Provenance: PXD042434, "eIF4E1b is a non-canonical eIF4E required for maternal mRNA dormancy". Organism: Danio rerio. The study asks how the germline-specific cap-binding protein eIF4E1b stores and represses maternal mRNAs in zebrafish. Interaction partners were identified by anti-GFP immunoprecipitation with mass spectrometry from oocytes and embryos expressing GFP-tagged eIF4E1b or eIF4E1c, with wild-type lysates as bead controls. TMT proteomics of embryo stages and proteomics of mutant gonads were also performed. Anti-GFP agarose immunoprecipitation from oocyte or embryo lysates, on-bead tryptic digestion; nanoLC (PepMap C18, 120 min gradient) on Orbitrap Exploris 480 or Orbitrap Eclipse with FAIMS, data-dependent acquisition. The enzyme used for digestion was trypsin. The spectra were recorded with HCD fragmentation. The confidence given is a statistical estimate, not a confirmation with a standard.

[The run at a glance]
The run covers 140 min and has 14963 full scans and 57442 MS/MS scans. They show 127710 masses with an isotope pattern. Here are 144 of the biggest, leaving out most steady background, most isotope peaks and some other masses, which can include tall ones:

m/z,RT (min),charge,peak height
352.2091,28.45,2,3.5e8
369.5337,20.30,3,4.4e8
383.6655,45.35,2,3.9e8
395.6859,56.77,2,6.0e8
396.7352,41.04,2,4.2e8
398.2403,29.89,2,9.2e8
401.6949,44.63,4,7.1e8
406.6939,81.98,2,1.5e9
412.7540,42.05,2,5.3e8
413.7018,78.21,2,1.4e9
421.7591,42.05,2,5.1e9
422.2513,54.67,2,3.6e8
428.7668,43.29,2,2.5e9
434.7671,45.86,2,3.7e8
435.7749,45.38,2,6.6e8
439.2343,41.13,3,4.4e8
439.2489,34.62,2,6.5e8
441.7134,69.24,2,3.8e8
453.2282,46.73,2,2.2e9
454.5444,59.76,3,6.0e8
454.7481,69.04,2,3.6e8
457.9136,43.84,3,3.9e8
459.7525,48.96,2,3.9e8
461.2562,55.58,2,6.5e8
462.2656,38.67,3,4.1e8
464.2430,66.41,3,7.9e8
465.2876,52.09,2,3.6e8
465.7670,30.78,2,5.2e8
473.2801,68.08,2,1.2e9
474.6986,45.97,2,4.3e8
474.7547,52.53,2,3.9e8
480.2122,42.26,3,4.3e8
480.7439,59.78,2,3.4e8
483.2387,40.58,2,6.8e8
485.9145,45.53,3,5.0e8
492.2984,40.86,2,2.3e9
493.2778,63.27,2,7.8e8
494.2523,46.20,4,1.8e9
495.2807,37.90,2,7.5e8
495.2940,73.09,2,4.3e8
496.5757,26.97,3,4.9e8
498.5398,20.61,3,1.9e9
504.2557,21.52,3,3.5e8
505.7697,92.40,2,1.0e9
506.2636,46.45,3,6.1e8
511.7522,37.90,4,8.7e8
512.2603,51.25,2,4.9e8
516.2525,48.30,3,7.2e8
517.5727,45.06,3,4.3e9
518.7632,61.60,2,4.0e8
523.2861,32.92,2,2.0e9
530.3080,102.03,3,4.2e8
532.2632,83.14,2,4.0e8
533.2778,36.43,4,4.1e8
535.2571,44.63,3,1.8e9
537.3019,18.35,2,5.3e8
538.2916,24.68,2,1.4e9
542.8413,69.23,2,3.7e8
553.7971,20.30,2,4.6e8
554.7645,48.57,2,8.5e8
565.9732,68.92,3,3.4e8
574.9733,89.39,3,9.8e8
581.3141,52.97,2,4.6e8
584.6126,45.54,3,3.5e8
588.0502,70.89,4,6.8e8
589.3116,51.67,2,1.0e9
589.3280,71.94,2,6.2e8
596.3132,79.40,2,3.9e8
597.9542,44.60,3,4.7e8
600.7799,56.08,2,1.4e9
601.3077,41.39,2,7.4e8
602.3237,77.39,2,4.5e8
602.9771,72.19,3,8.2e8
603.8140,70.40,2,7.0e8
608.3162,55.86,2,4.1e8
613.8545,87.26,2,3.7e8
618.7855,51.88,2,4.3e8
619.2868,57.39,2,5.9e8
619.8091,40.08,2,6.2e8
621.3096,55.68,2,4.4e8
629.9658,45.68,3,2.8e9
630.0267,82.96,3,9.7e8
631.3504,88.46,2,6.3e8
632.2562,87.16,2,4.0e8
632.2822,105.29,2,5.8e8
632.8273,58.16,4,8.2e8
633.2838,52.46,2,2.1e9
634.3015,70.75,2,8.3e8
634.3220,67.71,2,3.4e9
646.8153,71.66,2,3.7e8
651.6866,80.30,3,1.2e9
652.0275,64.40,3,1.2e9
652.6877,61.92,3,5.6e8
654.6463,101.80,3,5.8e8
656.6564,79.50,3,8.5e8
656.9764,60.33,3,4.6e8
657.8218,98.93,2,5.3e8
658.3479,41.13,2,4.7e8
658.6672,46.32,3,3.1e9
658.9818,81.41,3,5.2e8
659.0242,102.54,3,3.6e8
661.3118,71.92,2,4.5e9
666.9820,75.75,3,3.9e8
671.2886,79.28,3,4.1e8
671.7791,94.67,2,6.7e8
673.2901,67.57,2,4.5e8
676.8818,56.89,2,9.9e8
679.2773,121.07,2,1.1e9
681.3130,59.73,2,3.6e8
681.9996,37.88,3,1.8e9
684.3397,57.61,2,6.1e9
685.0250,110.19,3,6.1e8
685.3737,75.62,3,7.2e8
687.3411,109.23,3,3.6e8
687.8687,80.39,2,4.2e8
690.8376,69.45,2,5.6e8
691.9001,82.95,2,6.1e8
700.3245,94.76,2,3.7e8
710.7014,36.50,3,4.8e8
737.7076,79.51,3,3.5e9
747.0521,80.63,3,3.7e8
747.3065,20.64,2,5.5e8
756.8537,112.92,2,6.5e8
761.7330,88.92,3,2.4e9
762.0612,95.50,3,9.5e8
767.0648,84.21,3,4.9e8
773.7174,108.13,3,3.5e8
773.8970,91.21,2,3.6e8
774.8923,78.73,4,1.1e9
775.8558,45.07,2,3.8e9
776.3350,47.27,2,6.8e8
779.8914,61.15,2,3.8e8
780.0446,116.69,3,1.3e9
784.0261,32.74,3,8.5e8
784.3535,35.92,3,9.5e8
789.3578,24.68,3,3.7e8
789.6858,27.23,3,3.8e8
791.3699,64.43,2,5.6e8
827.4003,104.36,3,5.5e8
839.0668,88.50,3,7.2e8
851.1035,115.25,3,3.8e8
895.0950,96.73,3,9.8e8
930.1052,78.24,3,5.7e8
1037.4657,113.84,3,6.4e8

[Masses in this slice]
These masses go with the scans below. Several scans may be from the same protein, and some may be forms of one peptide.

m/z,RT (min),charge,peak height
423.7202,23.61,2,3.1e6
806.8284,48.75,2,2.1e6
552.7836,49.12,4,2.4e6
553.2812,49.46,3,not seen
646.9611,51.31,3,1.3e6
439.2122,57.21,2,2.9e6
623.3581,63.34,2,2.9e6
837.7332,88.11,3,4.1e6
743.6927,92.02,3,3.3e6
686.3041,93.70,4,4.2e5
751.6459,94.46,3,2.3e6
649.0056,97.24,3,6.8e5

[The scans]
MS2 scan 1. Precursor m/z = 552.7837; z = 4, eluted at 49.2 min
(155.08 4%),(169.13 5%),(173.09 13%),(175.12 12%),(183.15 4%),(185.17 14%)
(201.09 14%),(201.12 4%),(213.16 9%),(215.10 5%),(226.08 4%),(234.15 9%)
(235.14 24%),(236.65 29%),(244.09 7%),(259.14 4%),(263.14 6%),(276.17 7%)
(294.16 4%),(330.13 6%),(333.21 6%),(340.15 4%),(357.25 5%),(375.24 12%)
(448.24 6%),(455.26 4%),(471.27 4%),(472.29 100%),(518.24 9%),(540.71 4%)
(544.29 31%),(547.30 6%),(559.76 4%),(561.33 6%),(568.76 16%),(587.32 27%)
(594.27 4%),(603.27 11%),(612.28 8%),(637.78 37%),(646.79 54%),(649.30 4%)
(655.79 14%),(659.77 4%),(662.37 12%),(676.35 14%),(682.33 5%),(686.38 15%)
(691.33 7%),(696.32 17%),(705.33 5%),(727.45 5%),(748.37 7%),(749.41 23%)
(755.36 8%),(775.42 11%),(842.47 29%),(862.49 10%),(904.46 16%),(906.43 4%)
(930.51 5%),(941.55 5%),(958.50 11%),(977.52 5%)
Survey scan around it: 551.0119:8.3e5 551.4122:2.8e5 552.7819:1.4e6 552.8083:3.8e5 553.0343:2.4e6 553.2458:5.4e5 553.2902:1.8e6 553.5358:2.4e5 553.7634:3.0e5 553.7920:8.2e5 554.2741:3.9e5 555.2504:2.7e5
What each peak is:
y1 +R: 175.12
y2 +T: 276.17
y3 +V: 375.24
y4 +P: 472.29
y4 2+: 236.65
y5 +D: 587.32
y5 2+: 294.16
y6 +V: 686.38
b2 +LV: 213.16
b8: 906.43
b9 2+ +E: 518.24
b10 2+ +T: 568.76
b11 2+ +S: 612.28
b12 2+ +S: 655.79
b13 2+ +V: 705.33
y2-NH3: 259.14
y4-NH3: 455.26
b10-H2O 2+: 559.76
b11-H2O 2+: 603.27
b12-H2O 2+: 646.79
b13-H2O 2+: 696.32
a2: 185.17
internal VT: 201.12
internal VD: 215.10
Sequence: LVNSHSMHETSSVLVDPVTR, probability 99%

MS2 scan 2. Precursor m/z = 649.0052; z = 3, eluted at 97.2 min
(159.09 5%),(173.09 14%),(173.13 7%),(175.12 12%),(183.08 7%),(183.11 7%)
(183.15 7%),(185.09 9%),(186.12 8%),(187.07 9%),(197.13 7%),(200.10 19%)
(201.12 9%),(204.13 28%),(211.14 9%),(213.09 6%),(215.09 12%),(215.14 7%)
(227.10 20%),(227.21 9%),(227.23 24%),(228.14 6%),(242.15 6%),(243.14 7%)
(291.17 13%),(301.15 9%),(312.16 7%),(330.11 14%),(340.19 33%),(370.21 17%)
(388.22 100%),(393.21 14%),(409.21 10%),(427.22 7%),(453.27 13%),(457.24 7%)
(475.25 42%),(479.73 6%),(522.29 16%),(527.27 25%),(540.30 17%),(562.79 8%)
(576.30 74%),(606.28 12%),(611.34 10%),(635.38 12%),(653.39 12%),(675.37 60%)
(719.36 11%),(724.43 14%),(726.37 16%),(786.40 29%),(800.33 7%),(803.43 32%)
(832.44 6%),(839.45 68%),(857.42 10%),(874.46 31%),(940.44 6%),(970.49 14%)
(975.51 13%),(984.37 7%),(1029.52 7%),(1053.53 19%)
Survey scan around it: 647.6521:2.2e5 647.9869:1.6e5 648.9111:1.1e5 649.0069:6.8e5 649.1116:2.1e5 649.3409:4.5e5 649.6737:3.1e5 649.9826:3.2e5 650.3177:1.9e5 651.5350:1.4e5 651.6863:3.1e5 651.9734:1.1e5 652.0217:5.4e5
What each peak is:
y2 +GK: 204.13
y3 +S: 291.17
y4 +P: 388.22
y5 +S: 475.25
y6 +T: 576.30
y7 +V: 675.37
y8 +Q: 803.43
y9 +A: 874.46
y10 +T: 975.51
b2 +IP: 211.14
b3 +E: 340.19
b4 +I: 453.27
b5 +S: 540.30
b6 +I: 653.39
b7 +A: 724.43
b8 +D: 839.45
b9 +M: 970.49
y2-H2O: 186.12
y4-H2O: 370.21
y5-H2O: 457.24
y8-NH3: 786.40
y8-H2O 2+: 393.21
b5-H2O: 522.29
b6-H2O: 635.38
b10-H2O: 1053.53
a2: 183.15
internal TA: 173.09
internal IS-CO: 173.13
internal IS-H2O: 183.11
internal SP: 185.09
internal AD: 187.07
internal AQ: 200.10
internal IS: 201.12
internal EI-CO: 215.14
internal PE: 227.10
internal QV: 228.14
internal EI: 243.14
internal TAQ: 301.15
internal PEIS: 427.22
internal PEISIA: 611.34
Sequence: IPEISIADMTAQVTSPSGK, probability 99%

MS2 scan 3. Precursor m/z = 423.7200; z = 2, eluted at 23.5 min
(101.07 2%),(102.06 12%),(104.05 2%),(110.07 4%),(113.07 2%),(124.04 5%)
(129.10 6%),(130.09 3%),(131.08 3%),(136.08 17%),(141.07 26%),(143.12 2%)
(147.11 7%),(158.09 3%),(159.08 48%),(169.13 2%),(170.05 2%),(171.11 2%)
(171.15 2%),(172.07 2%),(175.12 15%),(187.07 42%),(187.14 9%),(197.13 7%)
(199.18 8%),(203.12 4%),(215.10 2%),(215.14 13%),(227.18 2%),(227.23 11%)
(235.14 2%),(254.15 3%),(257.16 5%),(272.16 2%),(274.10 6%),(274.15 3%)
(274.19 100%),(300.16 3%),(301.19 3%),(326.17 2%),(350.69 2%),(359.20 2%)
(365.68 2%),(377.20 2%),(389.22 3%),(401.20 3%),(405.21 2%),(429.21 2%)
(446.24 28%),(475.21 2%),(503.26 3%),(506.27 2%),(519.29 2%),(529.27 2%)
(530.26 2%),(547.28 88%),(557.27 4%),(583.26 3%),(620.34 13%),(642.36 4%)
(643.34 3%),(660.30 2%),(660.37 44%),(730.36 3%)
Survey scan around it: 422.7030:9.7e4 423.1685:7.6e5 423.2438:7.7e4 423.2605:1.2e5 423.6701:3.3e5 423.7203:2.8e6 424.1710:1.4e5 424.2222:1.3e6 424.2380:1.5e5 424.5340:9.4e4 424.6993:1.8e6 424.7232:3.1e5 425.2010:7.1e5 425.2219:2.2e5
What each peak is:
y1 +R: 175.12
y2 +V: 274.19
y3 +D: 389.22
y4 +G: 446.24
y5 +T: 547.28
y5 2+: 274.15
y6 +I: 660.37
b2 +GE: 187.07
b3 +I: 300.16
b4 +T: 401.20
y1-NH3: 158.09
y2-NH3: 257.16
y4-NH3: 429.21
y5-H2O: 529.27
y5-NH3: 530.26
y6-H2O: 642.36
y6-NH3: 643.34
a2: 159.08
a3: 272.16
internal IT-CO: 187.14
internal IT-H2O: 197.13
internal DV: 215.10
internal IT: 215.14
internal TGD: 274.10
imm E: 102.06
Sequence: GEITGDVR, probability 99%

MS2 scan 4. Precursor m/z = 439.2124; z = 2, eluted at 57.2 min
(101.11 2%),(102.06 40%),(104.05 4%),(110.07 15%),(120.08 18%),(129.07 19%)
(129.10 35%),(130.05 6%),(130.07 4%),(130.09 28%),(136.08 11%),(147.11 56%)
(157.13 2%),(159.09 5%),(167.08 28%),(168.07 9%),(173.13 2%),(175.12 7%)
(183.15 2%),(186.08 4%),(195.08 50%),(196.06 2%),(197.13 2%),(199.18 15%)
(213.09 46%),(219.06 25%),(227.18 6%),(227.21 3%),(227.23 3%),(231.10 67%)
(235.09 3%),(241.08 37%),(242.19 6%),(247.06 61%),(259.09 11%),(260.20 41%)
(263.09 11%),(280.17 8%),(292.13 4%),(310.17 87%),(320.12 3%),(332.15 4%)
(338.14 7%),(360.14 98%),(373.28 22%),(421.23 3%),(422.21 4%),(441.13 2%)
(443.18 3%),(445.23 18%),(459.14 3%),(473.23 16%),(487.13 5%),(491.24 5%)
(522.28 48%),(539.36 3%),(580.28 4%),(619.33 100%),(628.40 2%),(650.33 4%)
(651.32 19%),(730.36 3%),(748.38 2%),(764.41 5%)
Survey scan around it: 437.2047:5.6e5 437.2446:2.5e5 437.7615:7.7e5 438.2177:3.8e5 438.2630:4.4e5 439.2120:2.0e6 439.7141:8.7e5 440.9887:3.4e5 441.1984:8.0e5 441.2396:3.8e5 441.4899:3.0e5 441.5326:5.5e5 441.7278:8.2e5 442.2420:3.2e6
What each peak is:
y1 +K: 147.11
y2 +L: 260.20
y3 +L: 373.28
y4 +C[+45.9877]: 522.28
y5 +P: 619.33
y5 2+: 310.17
y6 +E: 748.38
b2 +EE: 259.09
y1-H2O: 129.10
y1-NH3: 130.09
y2-H2O: 242.19
y6-H2O: 730.36
b2-H2O: 241.08
b3-H2O: 338.14
b4-H2O: 487.13
a1: 102.06
a2: 231.10
internal LL-CO: 199.18
internal PC[+45.9877]-CO: 219.06
internal LL: 227.18
internal C[+45.9877]L-CO: 235.09
internal PC[+45.9877]: 247.06
internal C[+45.9877]L: 263.09
internal PC[+45.9877]L: 360.14
internal PC[+45.9877]LL: 473.23
imm K: 101.11
Sequence: EEPC[+45.9877]LLK, probability 90%

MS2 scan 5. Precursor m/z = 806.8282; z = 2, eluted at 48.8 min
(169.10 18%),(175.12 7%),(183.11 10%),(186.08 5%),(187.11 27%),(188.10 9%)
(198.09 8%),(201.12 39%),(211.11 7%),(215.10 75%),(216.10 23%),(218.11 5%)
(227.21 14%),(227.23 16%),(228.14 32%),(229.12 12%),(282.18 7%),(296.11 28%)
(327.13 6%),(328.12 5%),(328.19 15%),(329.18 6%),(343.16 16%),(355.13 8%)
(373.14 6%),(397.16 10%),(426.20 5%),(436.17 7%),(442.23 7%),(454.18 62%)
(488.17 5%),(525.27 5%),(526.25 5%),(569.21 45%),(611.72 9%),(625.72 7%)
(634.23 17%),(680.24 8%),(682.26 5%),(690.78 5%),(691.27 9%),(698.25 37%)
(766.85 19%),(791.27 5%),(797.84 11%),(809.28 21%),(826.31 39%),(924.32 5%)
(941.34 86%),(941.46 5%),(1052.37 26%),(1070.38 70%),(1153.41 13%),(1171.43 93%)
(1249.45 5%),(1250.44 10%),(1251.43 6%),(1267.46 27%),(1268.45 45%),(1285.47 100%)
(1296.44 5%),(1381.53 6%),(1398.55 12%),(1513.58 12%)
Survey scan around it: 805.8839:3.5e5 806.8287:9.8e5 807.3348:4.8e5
What each peak is:
y2 +C[+45.9877]K: 296.11
y3 +T: 397.16
y4 +G: 454.18
y5 +D: 569.21
y6 +E: 698.25
y7 +Q: 826.31
y8 +D: 941.34
y9 +E: 1070.38
y10 +T: 1171.43
y11 +N: 1285.47
y12 +I: 1398.55
y13 +D: 1513.58
b2 +VD: 215.10
b3 +I: 328.19
b4 +N: 442.23
y4-H2O: 436.17
y6-H2O: 680.24
y7-NH3: 809.28
y8-NH3: 924.32
y9-H2O: 1052.37
y10-H2O: 1153.41
y11-H2O: 1267.46
y11-NH3: 1268.45
y11-H2O 2+: 634.23
y12-NH3: 1381.53
y12-H2O 2+: 690.78
y12-NH3 2+: 691.27
b5-H2O: 525.27
b5-NH3: 526.25
a2: 187.11
internal NT-CO: 188.10
internal NT-H2O: 198.09
internal DI-CO: 201.12
internal NT: 216.10
internal IN: 228.14
internal DI: 229.12
internal INT: 329.18
internal DIN: 343.16
internal EDQ-H2O: 355.13
internal EDQ: 373.14
internal DQED: 488.17
Sequence: VDINTEDQEDGTC[+45.9877]K, probability 90%

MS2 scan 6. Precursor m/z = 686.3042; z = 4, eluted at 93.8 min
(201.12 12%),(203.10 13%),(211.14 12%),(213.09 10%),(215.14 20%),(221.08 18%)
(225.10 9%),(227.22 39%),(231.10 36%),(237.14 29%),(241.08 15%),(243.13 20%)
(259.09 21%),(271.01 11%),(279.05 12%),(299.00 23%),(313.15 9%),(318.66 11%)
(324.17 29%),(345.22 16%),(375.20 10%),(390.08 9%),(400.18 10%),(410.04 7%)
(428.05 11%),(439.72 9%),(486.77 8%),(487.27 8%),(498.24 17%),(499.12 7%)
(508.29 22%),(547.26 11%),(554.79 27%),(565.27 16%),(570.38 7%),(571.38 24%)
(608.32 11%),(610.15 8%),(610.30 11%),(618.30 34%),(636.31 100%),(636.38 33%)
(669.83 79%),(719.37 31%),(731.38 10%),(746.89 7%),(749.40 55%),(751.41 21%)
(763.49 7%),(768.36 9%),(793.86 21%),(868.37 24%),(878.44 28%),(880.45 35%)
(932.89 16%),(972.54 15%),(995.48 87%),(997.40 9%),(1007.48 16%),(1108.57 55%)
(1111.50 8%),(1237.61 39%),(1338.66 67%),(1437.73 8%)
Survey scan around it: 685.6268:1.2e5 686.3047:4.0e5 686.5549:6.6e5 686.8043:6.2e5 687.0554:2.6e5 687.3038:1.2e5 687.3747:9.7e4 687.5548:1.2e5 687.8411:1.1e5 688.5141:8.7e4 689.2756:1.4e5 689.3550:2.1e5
What each peak is:
y3 +AVR: 345.22
y4 +Y: 508.29
y5 +K: 636.38
y6 +D: 751.41
y7 +E: 880.45
y8 +D: 995.48
y8 2+: 498.24
y9 +I: 1108.57
y9 2+: 554.79
y10 +E: 1237.61
y11 +T: 1338.66
y11 2+: 669.83
y12 +V: 1437.73
y12 2+: 719.37
y13 2+ +C[+45.9877]: 793.86
y14 2+ +C[+45.9877]: 868.37
y15 2+ +E: 932.89
y16 2+ +E: 997.40
b2 +VH: 237.14
b3 +S: 324.17
b6 +PSG: 565.27
b7 +A: 636.31
b7 2+: 318.66
b8 +L: 749.40
b8 2+: 375.20
b9 +E: 878.44
b9 2+: 439.72
b10 +E: 1007.48
y10-H2O 2+: 610.30
b6-H2O: 547.26
b7-H2O: 618.30
b8-H2O: 731.38
a7: 608.32
internal VT: 201.12
internal TE-CO: 203.10
internal TE-H2O: 213.09
internal LE-CO: 215.14
internal HS: 225.10
internal TE: 231.10
internal EE-H2O: 241.08
internal LE: 243.13
internal EE: 259.09
internal C[+45.9877]C[+45.9877]-CO: 271.01
internal EC[+45.9877]: 279.05
internal C[+45.9877]C[+45.9877]: 299.00
internal PSGA: 313.15
internal EC[+45.9877]C[+45.9877]-H2O: 410.04
internal EC[+45.9877]C[+45.9877]: 428.05
internal C[+45.9877]C[+45.9877]VT: 499.12
Sequence: VHSPSGALEEC[+45.9877]C[+45.9877]VTEIDEDKYAVR, probability 90%

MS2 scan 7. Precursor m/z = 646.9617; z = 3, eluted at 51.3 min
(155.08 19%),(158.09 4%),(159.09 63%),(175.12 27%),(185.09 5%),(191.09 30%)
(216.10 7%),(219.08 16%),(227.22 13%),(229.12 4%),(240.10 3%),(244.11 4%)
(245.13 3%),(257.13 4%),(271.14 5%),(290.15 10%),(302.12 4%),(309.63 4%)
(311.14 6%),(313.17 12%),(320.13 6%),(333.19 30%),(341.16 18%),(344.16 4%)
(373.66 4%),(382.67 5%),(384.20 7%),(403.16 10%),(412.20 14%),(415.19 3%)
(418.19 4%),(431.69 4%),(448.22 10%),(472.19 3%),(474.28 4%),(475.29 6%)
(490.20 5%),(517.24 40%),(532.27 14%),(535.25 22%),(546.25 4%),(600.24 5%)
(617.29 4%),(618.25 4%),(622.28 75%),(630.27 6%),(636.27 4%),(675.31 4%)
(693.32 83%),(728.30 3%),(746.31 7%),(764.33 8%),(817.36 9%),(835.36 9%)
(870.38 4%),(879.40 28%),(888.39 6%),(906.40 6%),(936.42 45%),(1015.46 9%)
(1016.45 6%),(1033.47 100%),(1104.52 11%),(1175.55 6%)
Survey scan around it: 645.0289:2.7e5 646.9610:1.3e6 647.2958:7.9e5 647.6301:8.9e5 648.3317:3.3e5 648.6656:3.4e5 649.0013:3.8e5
What each peak is:
y1 +R: 175.12
y3 +AS: 333.19
y4 +D: 448.22
y5 +S: 535.25
y6 +S: 622.28
y7 +A: 693.32
y8 +W: 879.40
y9 +G: 936.42
y10 +P: 1033.47
y10 2+: 517.24
y11 +A: 1104.52
y12 +A: 1175.55
b2 +SM: 219.08
b3 +T: 320.13
b6 +TSQ: 636.27
b7 +Q: 764.33
b8 +A: 835.36
b9 +A: 906.40
y1-NH3: 158.09
y2-NH3: 245.13
y4-NH3 2+: 216.10
y7-H2O: 675.31
y8-NH3 2+: 431.69
y10-H2O: 1015.46
y10-NH3: 1016.45
b3-H2O: 302.12
b4-H2O: 403.16
b5-H2O: 490.20
b6-H2O: 618.25
b7-H2O: 746.31
b8-H2O: 817.36
b9-H2O: 888.39
a2: 191.09
internal PG: 155.08
internal GW: 244.11
internal QQ: 257.13
internal QAA: 271.14
internal PGW: 341.16
internal SQQ: 344.16
internal APGW: 412.20
internal SQQA: 415.19
imm W: 159.09
Sequence: SMTTSQQAAPGWASSDASR, probability 99%

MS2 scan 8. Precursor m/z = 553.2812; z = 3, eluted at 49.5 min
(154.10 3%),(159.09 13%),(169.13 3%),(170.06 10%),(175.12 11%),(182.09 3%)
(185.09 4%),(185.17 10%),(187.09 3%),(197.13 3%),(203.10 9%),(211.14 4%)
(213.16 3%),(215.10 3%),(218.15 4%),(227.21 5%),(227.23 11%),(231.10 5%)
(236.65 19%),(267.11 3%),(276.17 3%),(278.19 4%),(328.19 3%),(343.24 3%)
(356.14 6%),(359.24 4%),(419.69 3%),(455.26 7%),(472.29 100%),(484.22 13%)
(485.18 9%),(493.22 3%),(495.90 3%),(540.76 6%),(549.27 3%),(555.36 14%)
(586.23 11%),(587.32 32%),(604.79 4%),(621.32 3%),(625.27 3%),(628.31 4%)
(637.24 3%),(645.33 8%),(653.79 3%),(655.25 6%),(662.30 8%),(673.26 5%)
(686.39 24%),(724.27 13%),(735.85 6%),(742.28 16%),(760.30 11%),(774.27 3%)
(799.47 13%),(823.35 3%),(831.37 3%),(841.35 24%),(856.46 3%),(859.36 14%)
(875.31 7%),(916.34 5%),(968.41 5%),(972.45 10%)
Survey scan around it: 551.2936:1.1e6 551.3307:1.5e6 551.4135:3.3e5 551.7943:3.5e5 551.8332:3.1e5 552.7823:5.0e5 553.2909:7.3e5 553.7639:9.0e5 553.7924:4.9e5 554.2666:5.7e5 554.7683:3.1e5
Against scan 1, the neutral mass is about 550.28 Da lighter. Shared peaks include that scan's y1, y2, y4, y4 2+, y5 and y6. Shifted by that mass: scan 1's b8 to 356.14 (b3 here).
What each peak is:
y1 +R: 175.12
y2 +T: 276.17
y4 +PV: 472.29
y4 2+: 236.65
y5 +D: 587.32
y6 +V: 686.39
y7 +L: 799.47
b3 +SMH: 356.14
b4 +E: 485.18
b5 +T: 586.23
b6 +S: 673.26
b7 +S: 760.30
b8 +V: 859.36
b9 +L: 972.45
y4-NH3: 455.26
b6-H2O: 655.25
b7-H2O: 742.28
b8-H2O: 841.35
a8: 831.37
internal PV-CO: 169.13
internal VL-CO: 185.17
internal PV: 197.13
internal ET-CO: 203.10
internal VL: 213.16
internal VD: 215.10
internal ET: 231.10
internal HE: 267.11
internal LVD: 328.19
Sequence: SMHETSSVLVDPVTR, probability 99%

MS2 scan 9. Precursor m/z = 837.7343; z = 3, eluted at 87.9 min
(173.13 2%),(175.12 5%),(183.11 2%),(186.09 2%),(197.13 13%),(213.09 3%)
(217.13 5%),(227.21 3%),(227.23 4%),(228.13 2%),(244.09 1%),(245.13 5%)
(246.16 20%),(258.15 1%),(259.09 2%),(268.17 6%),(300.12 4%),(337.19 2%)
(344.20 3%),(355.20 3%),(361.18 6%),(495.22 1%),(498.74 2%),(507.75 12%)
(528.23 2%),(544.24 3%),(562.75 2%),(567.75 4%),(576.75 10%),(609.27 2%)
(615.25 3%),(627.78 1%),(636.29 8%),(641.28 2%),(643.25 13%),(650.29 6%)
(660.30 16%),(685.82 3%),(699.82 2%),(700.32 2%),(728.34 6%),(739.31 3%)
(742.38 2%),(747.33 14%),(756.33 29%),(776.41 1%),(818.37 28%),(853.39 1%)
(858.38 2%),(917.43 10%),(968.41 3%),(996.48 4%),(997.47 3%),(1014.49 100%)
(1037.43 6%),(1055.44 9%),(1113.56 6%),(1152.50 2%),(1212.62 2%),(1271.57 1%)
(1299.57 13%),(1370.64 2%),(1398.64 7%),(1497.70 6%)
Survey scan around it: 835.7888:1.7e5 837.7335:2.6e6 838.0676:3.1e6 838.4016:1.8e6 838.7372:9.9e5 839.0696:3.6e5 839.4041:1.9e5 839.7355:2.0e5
What each peak is:
y1 +R: 175.12
y2 +A: 246.16
y3 +D: 361.18
y6 +PSD: 660.30
y7 +S: 747.33
y8 +A: 818.37
y9 +V: 917.43
y10 +P: 1014.49
y10 2+: 507.75
y11 +V: 1113.56
y12 +V: 1212.62
b5: 643.25
b6 +I: 756.33
b7 +P: 853.39
b8 +D: 968.41
b9 +S: 1055.44
b9 2+: 528.23
b10 +P: 1152.50
b10 2+: 576.75
b11 +F: 1299.57
b11 2+: 650.29
b12 +V: 1398.64
b12 2+: 699.82
b13 +V: 1497.70
y10-H2O: 996.48
y10-H2O 2+: 498.74
b6-NH3: 739.31
b9-H2O: 1037.43
b10-H2O 2+: 567.75
b11-H2O 2+: 641.28
a5: 615.25
a6: 728.34
a11: 1271.57
a12: 1370.64
internal VP: 197.13
internal PD: 213.09
internal PF-CO: 217.13
internal PF: 245.13
internal VAS: 258.15
internal PVA: 268.17
internal PDS: 300.12
internal PFV: 344.20
internal PVAS: 355.20
internal DEHI: 495.22
internal PDSPF: 544.24
b12 2+ iso1: 700.32
Sequence: FNDEHIPDSPFVVPVASPSDDAR, probability 99%

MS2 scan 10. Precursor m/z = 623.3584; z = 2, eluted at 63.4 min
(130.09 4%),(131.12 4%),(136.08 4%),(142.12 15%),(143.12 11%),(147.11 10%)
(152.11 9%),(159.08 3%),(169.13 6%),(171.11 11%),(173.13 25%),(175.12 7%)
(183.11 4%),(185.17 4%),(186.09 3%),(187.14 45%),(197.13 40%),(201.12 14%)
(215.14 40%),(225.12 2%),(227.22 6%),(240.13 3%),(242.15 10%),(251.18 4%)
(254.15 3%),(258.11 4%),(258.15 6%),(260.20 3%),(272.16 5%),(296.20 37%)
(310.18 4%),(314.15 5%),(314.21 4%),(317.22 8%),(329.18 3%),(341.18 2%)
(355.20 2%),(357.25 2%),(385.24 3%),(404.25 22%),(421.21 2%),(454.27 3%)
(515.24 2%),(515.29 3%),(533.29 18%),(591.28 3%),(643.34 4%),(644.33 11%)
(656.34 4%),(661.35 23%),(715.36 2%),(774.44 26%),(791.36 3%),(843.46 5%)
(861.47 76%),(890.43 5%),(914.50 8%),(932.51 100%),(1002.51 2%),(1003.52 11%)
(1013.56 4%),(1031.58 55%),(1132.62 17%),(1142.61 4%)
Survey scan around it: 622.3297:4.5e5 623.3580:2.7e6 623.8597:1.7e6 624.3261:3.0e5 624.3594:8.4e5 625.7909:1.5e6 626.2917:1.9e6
What each peak is:
y1 +K: 147.11
y2 +L: 260.20
y3 +G: 317.22
y4 +S: 404.25
y5 +E: 533.29
y6 +Q: 661.35
y7 +L: 774.44
y8 +S: 861.47
y9 +A: 932.51
y10 +V: 1031.58
y11 +T: 1132.62
b2 +LT: 215.14
b3 +V: 314.21
b4 +A: 385.24
y1-NH3: 130.09
y5-H2O: 515.29
y6-H2O: 643.34
y6-NH3: 644.33
y8-H2O: 843.46
y9-H2O: 914.50
y10-H2O: 1013.56
b2-H2O: 197.13
b3-H2O: 296.20
b5-H2O: 454.27
a2: 187.14
a4: 357.25
internal VA-CO: 143.12
internal AS: 159.08
internal VA: 171.11
internal TV-CO: 173.13
internal TV-H2O: 183.11
internal TV: 201.12
internal VAS-H2O: 240.13
internal LQ: 242.15
internal TVA-H2O: 254.15
internal QE: 258.11
internal VAS: 258.15
internal TVA: 272.16
internal SLQ: 329.18
Sequence: LTVASLQESGLK, probability 99%

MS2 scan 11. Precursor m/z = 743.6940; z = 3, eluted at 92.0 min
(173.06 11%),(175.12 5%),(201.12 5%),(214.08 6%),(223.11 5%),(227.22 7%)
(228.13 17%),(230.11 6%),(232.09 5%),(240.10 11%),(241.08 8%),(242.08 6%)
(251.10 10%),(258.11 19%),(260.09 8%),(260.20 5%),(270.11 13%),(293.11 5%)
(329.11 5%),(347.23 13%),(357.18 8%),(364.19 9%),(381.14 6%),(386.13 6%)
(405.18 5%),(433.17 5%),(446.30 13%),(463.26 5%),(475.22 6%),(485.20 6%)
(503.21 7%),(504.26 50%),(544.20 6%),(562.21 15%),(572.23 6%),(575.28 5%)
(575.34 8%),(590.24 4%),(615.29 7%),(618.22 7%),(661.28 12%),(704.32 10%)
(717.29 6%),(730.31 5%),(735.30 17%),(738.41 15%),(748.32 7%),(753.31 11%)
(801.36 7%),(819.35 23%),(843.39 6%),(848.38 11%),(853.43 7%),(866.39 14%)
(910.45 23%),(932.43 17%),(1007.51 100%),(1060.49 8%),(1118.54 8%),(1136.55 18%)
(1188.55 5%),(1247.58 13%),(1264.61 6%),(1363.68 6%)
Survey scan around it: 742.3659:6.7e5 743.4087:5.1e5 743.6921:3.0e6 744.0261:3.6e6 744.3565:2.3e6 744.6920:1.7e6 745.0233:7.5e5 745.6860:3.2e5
What each peak is:
y2 +IK: 260.20
y3 +S: 347.23
y4 +V: 446.30
y5 +E: 575.34
y6 +Y: 738.41
y7 +D: 853.43
y8 +G: 910.45
y9 +P: 1007.51
y9 2+: 504.26
y10 +E: 1136.55
y11 +Q: 1264.61
y12 +V: 1363.68
b2 +DG: 173.06
b3 +S: 260.09
b6 +SGV: 503.21
b7 +S: 590.24
b8 +Y: 753.31
b9 +I: 866.39
y10-H2O: 1118.54
y11-NH3: 1247.58
b3-H2O: 242.08
b4-H2O: 329.11
b5-H2O: 386.13
b6-H2O: 485.20
b7-H2O: 572.23
b8-H2O: 735.30
b9-H2O: 848.38
a3: 232.09
a6: 475.22
internal SI: 201.12
internal SY-CO: 223.11
internal VQ: 228.13
internal QE-CO: 230.11
internal QE-H2O: 240.10
internal SY: 251.10
internal QE: 258.11
internal PGD: 270.11
internal YE: 293.11
internal VQE: 357.18
internal SYI: 364.19
internal PGDY: 433.17
internal VSYI: 463.26
internal PGDYE: 562.21
internal PGDYEV: 661.28
Sequence: DGSSGVSYIVQEPGDYEVSIK, probability 99%
Apparently also in the isolation window: MQQNIADLEQQLDEEEAAR (3+), giving y1 175.12, y5 575.28, b5 615.29, y6 704.32, b7 801.36, y7 819.35, y8 932.43, y9 1060.49, y10 1188.55

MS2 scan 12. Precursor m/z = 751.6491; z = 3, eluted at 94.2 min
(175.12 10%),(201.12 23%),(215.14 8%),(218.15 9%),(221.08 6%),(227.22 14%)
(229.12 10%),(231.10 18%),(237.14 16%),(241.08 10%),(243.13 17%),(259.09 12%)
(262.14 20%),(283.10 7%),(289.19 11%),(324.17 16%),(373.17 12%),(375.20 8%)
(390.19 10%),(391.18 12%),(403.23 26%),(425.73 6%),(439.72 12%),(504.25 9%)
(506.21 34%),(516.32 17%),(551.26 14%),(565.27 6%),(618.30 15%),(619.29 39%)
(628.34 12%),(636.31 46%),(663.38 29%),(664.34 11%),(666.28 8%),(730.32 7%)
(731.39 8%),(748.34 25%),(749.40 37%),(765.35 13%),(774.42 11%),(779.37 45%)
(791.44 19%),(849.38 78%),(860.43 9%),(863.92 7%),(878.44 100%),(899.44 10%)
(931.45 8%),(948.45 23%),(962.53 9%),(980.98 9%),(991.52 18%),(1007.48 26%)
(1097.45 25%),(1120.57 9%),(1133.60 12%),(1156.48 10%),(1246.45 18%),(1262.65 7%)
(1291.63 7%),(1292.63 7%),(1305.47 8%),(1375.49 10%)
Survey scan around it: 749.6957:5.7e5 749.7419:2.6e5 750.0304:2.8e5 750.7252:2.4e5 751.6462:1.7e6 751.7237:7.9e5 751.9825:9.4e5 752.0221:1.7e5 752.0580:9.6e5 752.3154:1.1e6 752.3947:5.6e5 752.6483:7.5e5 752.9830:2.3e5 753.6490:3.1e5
Relative to scan 6, the neutral mass is about 489.26 Da lighter. The peaks in common include scan 6's b3, b6, b7, b8, b8 2+, b9, b9 2+ and b10. Moved by the same mass: that scan's y7 to 391.18 (y3 here), y8 to 506.21 (y4 here), y9 to 619.29 (y5 here), y10 to 748.34 (y6 here), y11 to 849.38 (y7 here).
What each peak is:
y2 +DK: 262.14
y3 +E: 391.18
y4 +D: 506.21
y5 +I: 619.29
y6 +E: 748.34
y7 +T: 849.38
y8 +V: 948.45
y9 +C[+45.9877]: 1097.45
y10 +C[+45.9877]: 1246.45
y11 +E: 1375.49
b2 +VH: 237.14
b3 +S: 324.17
b6 +PSG: 565.27
b7 +A: 636.31
b8 +L: 749.40
b8 2+: 375.20
b9 +E: 878.44
b9 2+: 439.72
b10 +E: 1007.48
b10 2+: 504.25
b11 +C[+45.9877]: 1156.48
b12 +C[+45.9877]: 1305.47
y3-H2O: 373.17
y6-H2O: 730.32
b7-H2O: 618.30
b8-H2O: 731.39
b9-H2O: 860.43
internal VT: 201.12
internal LE-CO: 215.14
internal ID: 229.12
internal TE: 231.10
internal EE-H2O: 241.08
internal LE: 243.13
internal EE: 259.09
Sequence: VHSPSGALEEC[+45.9877]C[+45.9877]VTEIDEDK, probability 90%

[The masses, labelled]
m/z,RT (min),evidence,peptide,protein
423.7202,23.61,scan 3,GEITGDVR,flna
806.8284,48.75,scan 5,VDINTEDQEDGTC[+45.9877]K,flna
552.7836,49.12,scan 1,LVNSHSMHETSSVLVDPVTR,flna
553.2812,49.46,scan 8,SMHETSSVLVDPVTR,flna
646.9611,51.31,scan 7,SMTTSQQAAPGWASSDASR,flna
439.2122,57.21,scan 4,EEPC[+45.9877]LLK,flna
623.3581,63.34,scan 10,LTVASLQESGLK,flna
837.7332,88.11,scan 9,FNDEHIPDSPFVVPVASPSDDAR,flna
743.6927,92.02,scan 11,DGSSGVSYIVQEPGDYEVSIK,flna
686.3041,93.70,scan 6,VHSPSGALEEC[+45.9877]C[+45.9877]VTEIDEDKYAVR,flna
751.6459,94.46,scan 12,VHSPSGALEEC[+45.9877]C[+45.9877]VTEIDEDK,flna
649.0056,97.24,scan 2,IPEISIADMTAQVTSPSGK,flna

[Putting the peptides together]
- Scans 1, 2, 3, 4, 5, 6, 7, 8, 9, 10, 11 and 12: 12 peptides of Filamin-A isoform X1 (flna, A0A8M3AYA1). These scans cover residues 1708-1715, 1900-1906, 1996-2009, 2072-2090, 2196-2239, 2241-2252, 2274-2297 and 2427-2465 of its 2552 residues.